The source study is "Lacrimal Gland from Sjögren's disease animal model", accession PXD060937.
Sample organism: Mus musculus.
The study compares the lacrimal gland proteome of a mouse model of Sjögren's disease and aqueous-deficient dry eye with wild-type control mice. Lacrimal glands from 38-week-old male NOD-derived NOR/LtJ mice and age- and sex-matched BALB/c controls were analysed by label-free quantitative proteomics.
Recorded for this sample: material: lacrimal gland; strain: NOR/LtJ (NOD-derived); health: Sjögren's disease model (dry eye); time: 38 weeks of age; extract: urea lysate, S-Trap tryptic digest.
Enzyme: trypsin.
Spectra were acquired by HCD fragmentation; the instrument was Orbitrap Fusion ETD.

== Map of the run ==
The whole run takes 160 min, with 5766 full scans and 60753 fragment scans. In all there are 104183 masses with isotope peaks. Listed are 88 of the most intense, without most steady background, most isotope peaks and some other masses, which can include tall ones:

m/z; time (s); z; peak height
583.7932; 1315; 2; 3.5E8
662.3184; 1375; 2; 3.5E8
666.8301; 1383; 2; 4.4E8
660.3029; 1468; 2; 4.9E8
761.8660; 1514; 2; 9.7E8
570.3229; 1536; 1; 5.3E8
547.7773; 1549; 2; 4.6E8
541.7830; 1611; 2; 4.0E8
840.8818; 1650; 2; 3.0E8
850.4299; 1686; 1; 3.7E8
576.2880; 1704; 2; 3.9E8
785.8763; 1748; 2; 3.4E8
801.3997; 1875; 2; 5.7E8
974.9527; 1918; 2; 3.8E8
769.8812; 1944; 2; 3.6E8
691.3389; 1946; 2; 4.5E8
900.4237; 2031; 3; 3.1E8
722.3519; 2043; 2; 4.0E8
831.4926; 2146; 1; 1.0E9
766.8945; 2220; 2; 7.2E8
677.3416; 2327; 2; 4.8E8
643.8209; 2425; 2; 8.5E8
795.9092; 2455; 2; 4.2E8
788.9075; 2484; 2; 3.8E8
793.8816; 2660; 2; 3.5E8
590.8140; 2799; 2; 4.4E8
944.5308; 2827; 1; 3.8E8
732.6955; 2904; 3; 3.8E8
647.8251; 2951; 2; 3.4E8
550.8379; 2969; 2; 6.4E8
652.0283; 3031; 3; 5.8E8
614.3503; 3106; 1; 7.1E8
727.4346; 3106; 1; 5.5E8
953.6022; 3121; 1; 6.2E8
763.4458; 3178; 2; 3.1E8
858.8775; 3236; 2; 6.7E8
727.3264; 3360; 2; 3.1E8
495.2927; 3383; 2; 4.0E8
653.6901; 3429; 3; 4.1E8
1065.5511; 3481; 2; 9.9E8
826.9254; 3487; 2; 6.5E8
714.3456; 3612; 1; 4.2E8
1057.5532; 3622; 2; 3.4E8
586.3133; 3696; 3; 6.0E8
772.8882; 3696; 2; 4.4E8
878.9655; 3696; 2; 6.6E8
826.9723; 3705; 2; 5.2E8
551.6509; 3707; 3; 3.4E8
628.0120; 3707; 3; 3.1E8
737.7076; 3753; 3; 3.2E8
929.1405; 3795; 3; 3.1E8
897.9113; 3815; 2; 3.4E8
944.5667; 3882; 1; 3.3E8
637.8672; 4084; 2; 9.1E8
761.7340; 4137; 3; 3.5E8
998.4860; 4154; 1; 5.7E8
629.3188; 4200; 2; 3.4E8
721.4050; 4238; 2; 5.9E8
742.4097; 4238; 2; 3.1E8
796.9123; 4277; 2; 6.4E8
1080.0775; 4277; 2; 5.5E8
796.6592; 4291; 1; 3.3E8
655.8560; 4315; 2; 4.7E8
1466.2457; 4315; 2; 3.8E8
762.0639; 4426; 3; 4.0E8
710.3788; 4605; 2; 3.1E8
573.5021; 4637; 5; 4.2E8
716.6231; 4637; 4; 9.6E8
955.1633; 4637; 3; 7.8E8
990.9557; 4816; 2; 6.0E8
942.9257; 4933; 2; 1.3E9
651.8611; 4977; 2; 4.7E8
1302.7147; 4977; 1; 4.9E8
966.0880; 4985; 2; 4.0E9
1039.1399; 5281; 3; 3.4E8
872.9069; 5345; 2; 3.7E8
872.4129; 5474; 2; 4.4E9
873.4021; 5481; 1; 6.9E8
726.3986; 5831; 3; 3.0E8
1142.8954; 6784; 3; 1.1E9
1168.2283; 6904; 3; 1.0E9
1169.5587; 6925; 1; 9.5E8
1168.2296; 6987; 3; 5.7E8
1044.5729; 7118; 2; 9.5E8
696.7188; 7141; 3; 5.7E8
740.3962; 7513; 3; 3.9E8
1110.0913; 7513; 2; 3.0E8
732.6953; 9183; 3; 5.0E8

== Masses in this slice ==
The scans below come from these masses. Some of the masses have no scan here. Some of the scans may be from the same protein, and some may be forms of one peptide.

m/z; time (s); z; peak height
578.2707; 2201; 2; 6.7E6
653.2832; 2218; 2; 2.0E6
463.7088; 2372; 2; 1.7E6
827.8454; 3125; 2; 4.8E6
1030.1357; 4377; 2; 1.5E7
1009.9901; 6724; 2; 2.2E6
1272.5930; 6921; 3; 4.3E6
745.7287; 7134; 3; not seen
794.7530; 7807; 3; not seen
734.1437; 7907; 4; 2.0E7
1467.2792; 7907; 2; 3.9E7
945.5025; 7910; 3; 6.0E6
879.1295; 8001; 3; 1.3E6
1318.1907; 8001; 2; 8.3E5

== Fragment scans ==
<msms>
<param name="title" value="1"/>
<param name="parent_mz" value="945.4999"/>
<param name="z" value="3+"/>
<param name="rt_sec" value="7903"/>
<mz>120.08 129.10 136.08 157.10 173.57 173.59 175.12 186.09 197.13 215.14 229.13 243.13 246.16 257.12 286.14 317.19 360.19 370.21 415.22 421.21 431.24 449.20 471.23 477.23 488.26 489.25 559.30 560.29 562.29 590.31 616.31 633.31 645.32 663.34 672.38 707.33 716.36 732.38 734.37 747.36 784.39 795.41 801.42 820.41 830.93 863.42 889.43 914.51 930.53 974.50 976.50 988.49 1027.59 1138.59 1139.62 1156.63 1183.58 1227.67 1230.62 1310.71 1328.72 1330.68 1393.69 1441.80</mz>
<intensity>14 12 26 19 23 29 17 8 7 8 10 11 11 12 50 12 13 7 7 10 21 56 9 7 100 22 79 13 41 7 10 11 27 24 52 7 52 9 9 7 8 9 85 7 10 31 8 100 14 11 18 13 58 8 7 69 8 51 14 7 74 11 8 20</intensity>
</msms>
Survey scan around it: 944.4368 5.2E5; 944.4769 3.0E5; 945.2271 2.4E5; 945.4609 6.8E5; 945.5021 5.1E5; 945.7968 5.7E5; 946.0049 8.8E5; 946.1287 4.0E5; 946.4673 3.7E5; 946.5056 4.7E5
Peak identities: 175.12 is y1 +R | 246.16 is y2 +A | 317.19 is y3 +A | 431.24 is y4 +N | 488.26 is y5 +G | 559.30 is y6 +A | 672.38 is y7 +L | 801.42 is y8 +E | 914.51 is y9 +L | 1027.59 is y10 +I | 1156.63 is y11 +E | 1227.67 is y12 +A | 1328.72 is y13 +T | 1441.80 is y14 +L | 186.09 is b3 +GAG | 257.12 is b4 +A | 616.31 is b7 +PVY | 747.36 is b8 +M | 889.43 is b10 +AA | 988.49 is b11 +V | 1230.62 is b13 +LE | 1393.69 is b14 +Y | 229.13 is y2-NH3 | 471.23 is y5-NH3 | 784.39 is y8-NH3 | 1139.62 is y11-NH3 | 1310.71 is y13-H2O | 197.13 is int. PV | 215.14 is int. LT | 243.13 is int. LE | 360.19 is int. PVY | 415.22 is int. LTAE | 633.31 is int. PVYMAA | 136.08 is imm(Y)
Candidate peptides:
1. GAGAPVYMAAVLEYLTAEILELAGNAAR, 99%

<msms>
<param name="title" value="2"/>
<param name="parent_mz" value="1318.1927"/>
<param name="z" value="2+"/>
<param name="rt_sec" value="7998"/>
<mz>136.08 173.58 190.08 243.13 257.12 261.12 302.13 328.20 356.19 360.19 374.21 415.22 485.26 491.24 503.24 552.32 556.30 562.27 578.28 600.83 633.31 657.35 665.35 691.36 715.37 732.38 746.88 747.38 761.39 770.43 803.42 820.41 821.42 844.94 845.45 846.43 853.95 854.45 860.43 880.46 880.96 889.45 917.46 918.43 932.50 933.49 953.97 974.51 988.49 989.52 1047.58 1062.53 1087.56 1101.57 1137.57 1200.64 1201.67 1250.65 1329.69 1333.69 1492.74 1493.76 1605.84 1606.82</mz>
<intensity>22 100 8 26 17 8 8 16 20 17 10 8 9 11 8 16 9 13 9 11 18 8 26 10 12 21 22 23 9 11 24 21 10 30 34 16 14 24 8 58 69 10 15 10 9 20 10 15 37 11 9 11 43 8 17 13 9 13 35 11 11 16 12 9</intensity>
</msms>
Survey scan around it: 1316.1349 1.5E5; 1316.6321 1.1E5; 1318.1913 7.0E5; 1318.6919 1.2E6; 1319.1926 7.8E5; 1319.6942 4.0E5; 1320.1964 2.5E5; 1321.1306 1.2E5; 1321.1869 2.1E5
Peak identities: 190.08 is y2 +GN | 261.12 is y3 +A | 374.21 is y4 +L | 503.24 is y5 +E | 356.19 is b5 | 552.32 is b7 +PV | 715.37 is b8 +Y | 846.43 is b9 +M | 917.46 is b10 +A | 988.49 is b11 +A | 1087.56 is b12 +V | 1200.64 is b13 +L | 1329.69 is b14 +E | 1492.74 is b15 +Y | 1605.84 is b16 +L | 328.20 is a5 | 257.12 is int. GAGA | 302.13 is int. TAE | 360.19 is int. PVY | 485.26 is int. EILE | 491.24 is int. PVYM | 562.27 is int. PVYMA | 633.31 is int. PVYMAA | 136.08 is imm(Y)
Candidate peptides:
1. VGAGAPVYMAAVLEYLTAEILELAGN, 99%

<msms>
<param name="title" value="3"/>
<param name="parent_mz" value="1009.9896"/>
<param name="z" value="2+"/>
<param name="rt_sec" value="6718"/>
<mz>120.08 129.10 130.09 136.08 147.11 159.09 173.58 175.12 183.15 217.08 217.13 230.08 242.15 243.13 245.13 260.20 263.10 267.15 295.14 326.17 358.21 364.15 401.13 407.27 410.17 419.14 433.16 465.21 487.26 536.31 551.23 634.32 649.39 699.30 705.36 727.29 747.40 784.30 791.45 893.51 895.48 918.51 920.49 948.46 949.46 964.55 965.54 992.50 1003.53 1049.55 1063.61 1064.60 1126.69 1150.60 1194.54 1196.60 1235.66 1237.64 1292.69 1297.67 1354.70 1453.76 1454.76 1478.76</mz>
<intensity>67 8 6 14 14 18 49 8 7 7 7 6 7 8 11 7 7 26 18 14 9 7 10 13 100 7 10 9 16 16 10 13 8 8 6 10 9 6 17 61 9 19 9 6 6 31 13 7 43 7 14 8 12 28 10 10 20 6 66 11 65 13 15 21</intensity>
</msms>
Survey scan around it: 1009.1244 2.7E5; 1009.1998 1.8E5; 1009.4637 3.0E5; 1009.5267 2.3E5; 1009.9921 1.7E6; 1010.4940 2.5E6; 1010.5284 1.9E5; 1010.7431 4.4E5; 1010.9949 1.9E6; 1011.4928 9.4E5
Peak identities: 147.11 is y1 +K | 260.20 is y2 +L | 407.27 is y3 +F | 536.31 is y4 +E | 649.39 is y5 +I | 893.51 is y7 +PF | 964.55 is y8 +A | 1063.61 is y9 +V | 1235.66 is y11 +GD | 1292.69 is y12 +G | 1478.76 is y13 +W | 295.14 is b2 +FF | 410.17 is b3 +D | 727.29 is b5 +MW | 784.30 is b6 +G | 129.10 is y1-H2O | 130.09 is y1-NH3 | 267.15 is a2 | 699.30 is a5 | 217.13 is int. PF-CO | 230.08 is int. GGD | 243.13 is int. IE | 245.13 is int. PF | 263.10 is int. FD | 358.21 is int. PFI | 487.26 is int. PFIE | 634.32 is int. PFIEF | 120.08 is imm(F) | 159.09 is imm(W)
Candidate peptides:
1. FFDMWGGDVAPFIEFLK, 99%

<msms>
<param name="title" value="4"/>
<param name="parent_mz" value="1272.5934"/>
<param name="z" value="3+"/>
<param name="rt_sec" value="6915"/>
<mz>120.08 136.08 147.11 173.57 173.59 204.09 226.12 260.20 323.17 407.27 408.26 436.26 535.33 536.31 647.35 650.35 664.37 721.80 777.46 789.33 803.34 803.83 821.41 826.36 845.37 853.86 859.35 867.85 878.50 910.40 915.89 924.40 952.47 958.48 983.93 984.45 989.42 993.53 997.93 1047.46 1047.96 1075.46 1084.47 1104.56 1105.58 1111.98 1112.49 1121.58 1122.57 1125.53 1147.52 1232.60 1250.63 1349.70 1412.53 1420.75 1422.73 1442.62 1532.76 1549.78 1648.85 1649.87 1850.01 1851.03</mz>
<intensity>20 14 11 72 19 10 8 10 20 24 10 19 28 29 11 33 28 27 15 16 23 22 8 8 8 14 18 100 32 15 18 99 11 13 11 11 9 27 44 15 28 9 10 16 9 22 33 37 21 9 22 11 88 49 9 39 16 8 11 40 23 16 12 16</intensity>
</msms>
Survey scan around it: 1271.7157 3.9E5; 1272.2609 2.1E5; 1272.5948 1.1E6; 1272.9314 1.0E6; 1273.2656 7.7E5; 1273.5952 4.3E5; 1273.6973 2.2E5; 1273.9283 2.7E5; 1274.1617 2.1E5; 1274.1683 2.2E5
Peak identities: 147.11 is y1 +K | 260.20 is y2 +L | 407.27 is y3 +F | 536.31 is y4 +E | 664.37 is y5 +Q | 777.46 is y6 +L | 878.50 is y7 +T | 993.53 is y8 +D | 1121.58 is y9 +Q | 1250.63 is y10 +E | 1349.70 is y11 +V | 1420.75 is y12 +A | 1549.78 is y13 +E | 1648.85 is y14 +V | 1442.62 is b13 | 721.80 is b13²⁺ | 647.35 is y5-NH3 | 1104.56 is y9-NH3 | 1232.60 is y10-H2O | 1532.76 is y13-NH3 | 1075.46 is b19-NH3²⁺ | 323.17 is int. PPQ | 436.26 is int. PPQI | 535.33 is int. PPQIV | 650.35 is int. PPQIVN[+0.9840] | 120.08 is imm(F) | 136.08 is imm(Y)
Candidate peptides:
1. ATPPQIVN[+0.9840]GNHYC[+45.9877]GDYELFVEAVEQDTLQEFLK via the M+1 peak, 70%
2. ATPPQIVNGN[+0.9840]HYC[+45.9877]GDYELFVEAVEQDTLQEFLK via the M+1 peak, 15%

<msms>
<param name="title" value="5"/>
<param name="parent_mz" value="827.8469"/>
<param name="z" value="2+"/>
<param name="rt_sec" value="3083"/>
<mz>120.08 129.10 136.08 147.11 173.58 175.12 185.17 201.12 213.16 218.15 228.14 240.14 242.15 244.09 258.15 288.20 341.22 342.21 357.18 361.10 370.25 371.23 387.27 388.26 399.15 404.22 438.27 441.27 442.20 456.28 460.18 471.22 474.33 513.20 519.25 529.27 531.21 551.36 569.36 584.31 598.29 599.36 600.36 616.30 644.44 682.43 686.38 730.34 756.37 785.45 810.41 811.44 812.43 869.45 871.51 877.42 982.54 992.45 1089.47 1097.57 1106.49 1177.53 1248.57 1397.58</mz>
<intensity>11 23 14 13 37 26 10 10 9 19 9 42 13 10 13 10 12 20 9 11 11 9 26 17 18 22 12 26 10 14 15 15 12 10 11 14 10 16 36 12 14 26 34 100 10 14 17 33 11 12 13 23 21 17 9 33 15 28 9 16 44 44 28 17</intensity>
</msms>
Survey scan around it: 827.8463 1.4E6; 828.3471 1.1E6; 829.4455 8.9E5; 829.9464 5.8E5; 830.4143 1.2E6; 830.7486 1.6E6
Peak identities: 147.11 is y1 +K | 218.15 is y2 +A | 404.22 is y4 +AD | 519.25 is y5 +D | 616.30 is y6 +P | 730.34 is y7 +N | 877.42 is y8 +F | 992.45 is y9 +D | 1106.49 is y10 +N | 1177.53 is y11 +A | 1248.57 is y12 +A | 1397.58 is y13 +C[+45.9877] | 258.15 is b3 +GTV | 129.10 is y1-H2O | 201.12 is y2-NH3 | 598.29 is y6-H2O | 1089.47 is y10-NH3 | 240.14 is b3-H2O | 460.18 is b5-H2O | 531.21 is b6-H2O | 399.15 is int. PDAD | 120.08 is imm(F)
Candidate peptides:
1. GTVC[+45.9877]AANDFNPDADAK, 99%

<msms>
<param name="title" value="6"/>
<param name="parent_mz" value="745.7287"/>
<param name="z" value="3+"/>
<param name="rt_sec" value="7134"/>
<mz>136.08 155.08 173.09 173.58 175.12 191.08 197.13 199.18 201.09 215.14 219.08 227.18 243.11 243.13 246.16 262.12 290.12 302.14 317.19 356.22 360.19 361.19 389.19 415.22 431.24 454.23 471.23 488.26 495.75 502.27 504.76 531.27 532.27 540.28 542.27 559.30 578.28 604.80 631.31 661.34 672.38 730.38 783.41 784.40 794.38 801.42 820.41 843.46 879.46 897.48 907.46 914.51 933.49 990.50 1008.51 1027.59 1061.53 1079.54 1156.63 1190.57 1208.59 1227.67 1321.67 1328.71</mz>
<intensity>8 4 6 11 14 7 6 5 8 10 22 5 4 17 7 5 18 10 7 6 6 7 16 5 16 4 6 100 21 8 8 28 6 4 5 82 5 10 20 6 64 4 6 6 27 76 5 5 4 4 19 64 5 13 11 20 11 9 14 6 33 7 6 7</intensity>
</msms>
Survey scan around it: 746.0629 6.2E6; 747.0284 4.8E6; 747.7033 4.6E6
Compared with scan 1, the neutral mass is about 599.31 Da lighter. Shared peaks include that scan's y6, y7, y8, y9, y10, y11, y12 and y13. Moved by the same mass: that scan's b10 to 290.12 (b3 here), b11 to 389.19 (b4 here), b13 to 631.31 (b6 here), b14 to 794.38 (b7 here).
Peak identities: 175.12 is y1 +R | 246.16 is y2 +A | 317.19 is y3 +A | 431.24 is y4 +N | 488.26 is y5 +G | 559.30 is y6 +A | 672.38 is y7 +L | 801.42 is y8 +E | 914.51 is y9 +L | 1027.59 is y10 +I | 1156.63 is y11 +E | 1227.67 is y12 +A | 1328.71 is y13 +T | 219.08 is b2 +M[+15.9949]A | 290.12 is b3 +A | 389.19 is b4 +V | 502.27 is b5 +L | 631.31 is b6 +E | 794.38 is b7 +Y | 907.46 is b8 +L | 1008.51 is b9 +T | 1079.54 is b10 +A | 1208.59 is b11 +E | 1321.67 is b12 +I | 471.23 is y5-NH3 | 542.27 is y6-NH3 | 783.41 is y8-H2O | 784.40 is y8-NH3 | 897.48 is y9-NH3 | 155.08 is b2-CH4SO | 730.38 is b7-CH4SO | 843.46 is b8-CH4SO | 990.50 is b9-H2O | 1061.53 is b10-H2O | 1190.57 is b11-H2O | 191.08 is a2 | 262.12 is a3 | 361.19 is a4 | 879.46 is a8 | 173.09 is int. TA | 197.13 is int. LT-H2O | 199.18 is int. IL-CO | 201.09 is int. AE | 215.14 is int. LT | 227.18 is int. IL | 243.11 is int. AGN | 243.13 is int. LE | 302.14 is int. TAE | 356.22 is int. EIL | 415.22 is int. LTAE | 136.08 is imm(Y)
Candidate peptides:
1. M[+15.9949]AAVLEYLTAEILELAGNAAR, 99%

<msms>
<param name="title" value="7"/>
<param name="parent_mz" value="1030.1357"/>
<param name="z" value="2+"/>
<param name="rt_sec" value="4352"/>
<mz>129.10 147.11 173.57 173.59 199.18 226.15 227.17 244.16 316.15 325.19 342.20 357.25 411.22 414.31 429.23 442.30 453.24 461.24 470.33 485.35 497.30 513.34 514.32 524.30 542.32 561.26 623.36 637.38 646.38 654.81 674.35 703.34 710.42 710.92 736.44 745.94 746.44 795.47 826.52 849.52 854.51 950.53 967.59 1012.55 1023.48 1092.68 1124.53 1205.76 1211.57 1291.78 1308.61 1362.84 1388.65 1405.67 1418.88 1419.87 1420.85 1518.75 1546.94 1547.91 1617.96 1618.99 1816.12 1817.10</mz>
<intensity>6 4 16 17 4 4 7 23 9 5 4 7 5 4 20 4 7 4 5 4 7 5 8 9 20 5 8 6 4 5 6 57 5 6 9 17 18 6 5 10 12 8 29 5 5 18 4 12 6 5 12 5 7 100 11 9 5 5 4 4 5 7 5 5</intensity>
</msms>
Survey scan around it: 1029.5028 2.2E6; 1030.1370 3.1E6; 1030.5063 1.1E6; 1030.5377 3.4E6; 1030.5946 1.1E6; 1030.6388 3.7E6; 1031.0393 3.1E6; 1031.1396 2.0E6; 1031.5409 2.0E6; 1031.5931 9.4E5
Peak identities: 147.11 is y1 +K | 244.16 is y2 +P | 357.25 is y3 +L | 470.33 is y4 +L | 1092.68 is y10 | 1205.76 is y11 +L | 1418.88 is y14 +GGV | 1546.94 is y15 +Q | 1617.96 is y16 +A | 442.30 is b4 | 513.34 is b5 +A | 854.51 is b9 | 967.59 is b10 +L | 1291.78 is b13 +PNI | 646.38 is b13²⁺ | 710.42 is b14²⁺ +Q | 745.94 is b15²⁺ +A | 795.47 is b16²⁺ +V | 1816.12 is b18 +LL | 129.10 is y1-H2O | 226.15 is y2-H2O | 637.38 is b13-H2O²⁺ | 414.31 is a4 | 485.35 is a5 | 325.19 is int. LPN | 453.24 is int. PNIQ | 623.36 is int. PNIQAV | 710.92 is b14²⁺ isotope | 746.44 is b15²⁺ isotope
Candidate peptides:
1. KVTIAQGGVLPNIQAVLLPK, 99%

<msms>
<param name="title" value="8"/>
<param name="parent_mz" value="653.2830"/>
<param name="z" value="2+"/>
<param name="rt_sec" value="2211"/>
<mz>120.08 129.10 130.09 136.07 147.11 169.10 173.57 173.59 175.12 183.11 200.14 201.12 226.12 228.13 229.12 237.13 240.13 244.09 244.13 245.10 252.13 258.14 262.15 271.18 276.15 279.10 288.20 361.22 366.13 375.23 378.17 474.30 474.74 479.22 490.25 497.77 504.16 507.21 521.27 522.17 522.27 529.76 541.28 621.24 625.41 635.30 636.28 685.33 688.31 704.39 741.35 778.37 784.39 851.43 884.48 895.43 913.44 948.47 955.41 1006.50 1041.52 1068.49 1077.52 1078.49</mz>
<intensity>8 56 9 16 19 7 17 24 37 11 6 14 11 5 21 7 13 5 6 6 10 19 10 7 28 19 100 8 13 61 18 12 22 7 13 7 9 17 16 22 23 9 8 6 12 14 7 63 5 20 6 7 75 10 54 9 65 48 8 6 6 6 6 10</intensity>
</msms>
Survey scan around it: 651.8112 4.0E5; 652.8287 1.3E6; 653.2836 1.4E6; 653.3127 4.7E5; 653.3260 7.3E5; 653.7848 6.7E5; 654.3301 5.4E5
Peak identities: 175.12 is y1 +R | 522.27 is y4 +FAE | 685.33 is y5 +Y | 784.39 is y6 +V | 913.44 is y7 +E | 521.27 is y8²⁺ +K | 522.17 is b4 | 621.24 is b5 +V | 895.43 is y7-H2O | 504.16 is b4-H2O | 120.08 is imm(F) | 136.07 is imm(Y)
Candidate peptides:
1. C[+45.9877]DKEVYFAER, 99%

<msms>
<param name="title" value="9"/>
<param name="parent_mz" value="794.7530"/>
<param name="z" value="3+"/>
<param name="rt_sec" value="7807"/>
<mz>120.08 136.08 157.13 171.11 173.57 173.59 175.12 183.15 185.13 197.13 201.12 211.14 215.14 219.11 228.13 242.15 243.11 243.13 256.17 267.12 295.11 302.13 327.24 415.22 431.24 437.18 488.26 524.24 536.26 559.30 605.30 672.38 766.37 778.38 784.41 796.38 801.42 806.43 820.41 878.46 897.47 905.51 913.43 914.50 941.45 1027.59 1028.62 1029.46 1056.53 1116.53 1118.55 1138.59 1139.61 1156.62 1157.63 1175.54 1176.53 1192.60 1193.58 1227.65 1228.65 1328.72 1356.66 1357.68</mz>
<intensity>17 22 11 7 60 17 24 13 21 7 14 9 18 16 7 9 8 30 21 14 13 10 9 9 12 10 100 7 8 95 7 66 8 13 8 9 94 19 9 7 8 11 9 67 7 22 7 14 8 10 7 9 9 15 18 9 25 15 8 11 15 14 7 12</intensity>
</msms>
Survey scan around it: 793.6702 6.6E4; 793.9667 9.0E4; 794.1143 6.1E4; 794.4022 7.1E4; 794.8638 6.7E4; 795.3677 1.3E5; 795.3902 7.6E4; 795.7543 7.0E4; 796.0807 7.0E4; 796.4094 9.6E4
Compared with scan 1, this peptide measures about 452.24 Da lighter. The peaks in common include that scan's y6, y7, y8, y9, y10, y11, y12 and y13. Shifted by that mass: that scan's b8 to 295.11 (b2 here), b10 to 437.18 (b4 here), b11 to 536.26 (b5 here), b13 to 778.38 (b7 here), b14 to 941.45 (b8 here).
Peak identities: 175.12 is y1 +R | 431.24 is y4 +NAA | 488.26 is y5 +G | 559.30 is y6 +A | 672.38 is y7 +L | 801.42 is y8 +E | 914.50 is y9 +L | 1027.59 is y10 +I | 1156.62 is y11 +E | 1227.65 is y12 +A | 1328.72 is y13 +T | 295.11 is b2 +YM | 437.18 is b4 +AA | 536.26 is b5 +V | 778.38 is b7 +LE | 941.45 is b8 +Y | 897.47 is y9-NH3 | 1139.61 is y11-NH3 | 267.12 is a2 | 157.13 is int. LA-CO | 171.11 is int. AV | 185.13 is int. LA | 197.13 is int. LT-H2O | 215.14 is int. LT | 242.15 is int. AAV | 243.11 is int. AGN | 243.13 is int. LE | 302.13 is int. TAE | 415.22 is int. LTAE | 136.08 is imm(Y) | 1157.63 is y11 isotope | 1228.65 is y12 isotope
Candidate peptides:
1. YMAAVLEYLTAEILELAGNAAR, 99%

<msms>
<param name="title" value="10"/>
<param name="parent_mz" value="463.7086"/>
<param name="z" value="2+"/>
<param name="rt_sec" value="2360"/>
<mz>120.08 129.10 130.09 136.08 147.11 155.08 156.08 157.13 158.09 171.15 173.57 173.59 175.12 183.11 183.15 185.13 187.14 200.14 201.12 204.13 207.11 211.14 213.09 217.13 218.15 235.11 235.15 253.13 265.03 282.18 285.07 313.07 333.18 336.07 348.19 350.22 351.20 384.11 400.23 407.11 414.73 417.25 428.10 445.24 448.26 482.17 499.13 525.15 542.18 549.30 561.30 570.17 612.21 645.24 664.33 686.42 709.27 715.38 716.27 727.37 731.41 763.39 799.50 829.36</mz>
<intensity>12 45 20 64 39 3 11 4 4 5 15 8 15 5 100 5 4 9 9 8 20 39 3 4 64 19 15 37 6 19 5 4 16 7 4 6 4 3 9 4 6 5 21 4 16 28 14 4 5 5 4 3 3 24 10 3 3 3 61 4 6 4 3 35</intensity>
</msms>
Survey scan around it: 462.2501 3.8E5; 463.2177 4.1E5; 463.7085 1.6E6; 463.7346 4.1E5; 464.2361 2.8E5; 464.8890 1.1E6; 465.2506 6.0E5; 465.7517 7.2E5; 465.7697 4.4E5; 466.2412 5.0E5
Peak identities: 147.11 is y1 +K | 218.15 is y2 +A | 333.18 is y3 +D | 482.17 is y4 +C[+45.9877] | 645.24 is y5 +Y | 716.27 is y6 +A | 829.36 is y7 +L | 211.14 is b2 +PL | 282.18 is b3 +A | 445.24 is b4 +Y | 709.27 is b6 +C[+45.9877]D | 129.10 is y1-H2O | 130.09 is y1-NH3 | 200.14 is y2-H2O | 201.12 is y2-NH3 | 183.15 is a2 | 417.25 is a4 | 157.13 is int. LA-CO | 185.13 is int. LA | 265.03 is int. C[+45.9877]D | 285.07 is int. YC[+45.9877]-CO | 313.07 is int. YC[+45.9877] | 336.07 is int. C[+45.9877]DA | 348.19 is int. LAY | 384.11 is int. AYC[+45.9877] | 428.10 is int. YC[+45.9877]D | 499.13 is int. AYC[+45.9877]D | 136.08 is imm(Y)
Candidate peptides:
1. PLAYC[+45.9877]DAK, 99%

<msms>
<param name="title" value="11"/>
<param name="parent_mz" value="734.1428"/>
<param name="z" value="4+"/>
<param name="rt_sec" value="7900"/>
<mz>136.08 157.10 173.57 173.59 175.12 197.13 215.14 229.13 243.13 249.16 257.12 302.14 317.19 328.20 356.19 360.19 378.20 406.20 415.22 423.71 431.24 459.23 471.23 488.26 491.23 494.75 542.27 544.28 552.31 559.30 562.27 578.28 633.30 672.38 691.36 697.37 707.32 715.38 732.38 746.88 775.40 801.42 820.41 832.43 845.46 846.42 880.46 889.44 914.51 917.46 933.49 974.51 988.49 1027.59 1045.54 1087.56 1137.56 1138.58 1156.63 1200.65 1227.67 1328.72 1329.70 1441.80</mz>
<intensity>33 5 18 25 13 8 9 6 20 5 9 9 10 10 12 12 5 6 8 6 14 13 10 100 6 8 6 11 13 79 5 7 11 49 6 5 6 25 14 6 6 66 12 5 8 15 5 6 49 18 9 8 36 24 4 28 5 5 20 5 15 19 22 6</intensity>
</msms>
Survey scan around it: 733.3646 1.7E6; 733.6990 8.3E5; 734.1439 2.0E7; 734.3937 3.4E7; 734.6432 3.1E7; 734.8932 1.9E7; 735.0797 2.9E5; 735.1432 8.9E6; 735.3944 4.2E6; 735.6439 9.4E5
Against scan 1, this peptide measures about 99.06 Da heavier. Shared peaks include that scan's y7, y8, y9, y10, y11, y12, y13 and y14. Shifted by that mass: that scan's b4 to 356.19 (b5 here), b7 to 715.38 (b8 here), b8 to 846.42 (b9 here), b10 to 988.49 (b11 here), b11 to 1087.56 (b12 here).
Peak identities: 175.12 is y1 +R | 317.19 is y3 +AA | 431.24 is y4 +N | 488.26 is y5 +G | 559.30 is y6 +A | 672.38 is y7 +L | 801.42 is y8 +E | 914.51 is y9 +L | 1027.59 is y10 +I | 1156.63 is y11 +E | 1227.67 is y12 +A | 1328.72 is y13 +T | 1441.80 is y14 +L | 157.10 is b2 +VG | 356.19 is b5 +AGA | 552.31 is b7 +PV | 715.38 is b8 +Y | 846.42 is b9 +M | 917.46 is b10 +A | 988.49 is b11 +A | 1087.56 is b12 +V | 1200.65 is b13 +L | 229.13 is y2-NH3 | 471.23 is y5-NH3 | 542.27 is y6-NH3 | 328.20 is a5 | 197.13 is int. PV | 215.14 is int. LT | 243.13 is int. LE | 257.12 is int. NAA | 302.14 is int. TAE | 360.19 is int. PVY | 378.20 is int. YLT | 406.20 is int. LEY | 415.22 is int. LTAE | 491.23 is int. PVYM | 562.27 is int. PVYMA | 633.30 is int. PVYMAA | 136.08 is imm(Y)
Candidate peptides:
1. VGAGAPVYMAAVLEYLTAEILELAGNAAR, 99%

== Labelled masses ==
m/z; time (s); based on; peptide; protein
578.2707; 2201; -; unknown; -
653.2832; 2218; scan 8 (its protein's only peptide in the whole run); C[+45.9877]DKEVYFAER; Crip1 (rests on one peptide)
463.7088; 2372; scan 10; PLAYC[+45.9877]DAK; Anxa6
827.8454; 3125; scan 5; GTVC[+45.9877]AANDFNPDADAK; Anxa6
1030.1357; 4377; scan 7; KVTIAQGGVLPNIQAVLLPK; Hist2h2aa1 (or a close relative)
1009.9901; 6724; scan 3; FFDMWGGDVAPFIEFLK; Fam3c
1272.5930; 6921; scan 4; ATPPQIVN[+0.9840]GNHYC[+45.9877]GDYELFVEAVEQDTLQEFLK via the M+1 peak (uncertain); Sh3bgrl3
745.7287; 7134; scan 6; M[+15.9949]AAVLEYLTAEILELAGNAAR; Hist2h2aa1 (or a close relative)
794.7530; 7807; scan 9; YMAAVLEYLTAEILELAGNAAR; Hist2h2aa1 (or a close relative)
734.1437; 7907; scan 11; VGAGAPVYMAAVLEYLTAEILELAGNAAR; Hist2h2aa1 (or a close relative)
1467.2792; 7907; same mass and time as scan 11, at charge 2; VGAGAPVYMAAVLEYLTAEILELAGNAAR; Hist2h2aa1 (or a close relative)
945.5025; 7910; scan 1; GAGAPVYMAAVLEYLTAEILELAGNAAR; Hist2h2aa1 (or a close relative)
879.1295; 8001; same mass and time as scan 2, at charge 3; VGAGAPVYMAAVLEYLTAEILELAGN; Hist2h2aa1 (or a close relative)
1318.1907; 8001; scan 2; VGAGAPVYMAAVLEYLTAEILELAGN; Hist2h2aa1 (or a close relative)

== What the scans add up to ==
- Scans 1, 2, 6, 7, 9 and 11: 6 peptides of Histone H2A type 2-A (Hist2h2aa1, Q6GSS7). These scans cover residues 44-72 and 100-119 of its 130 residues. Each could also come from a close relative.
- Scans 5 and 10: 2 peptides of Annexin A6 (Anxa6, P14824). These scans cover residues 92-99 and 355-370 of its 673 residues.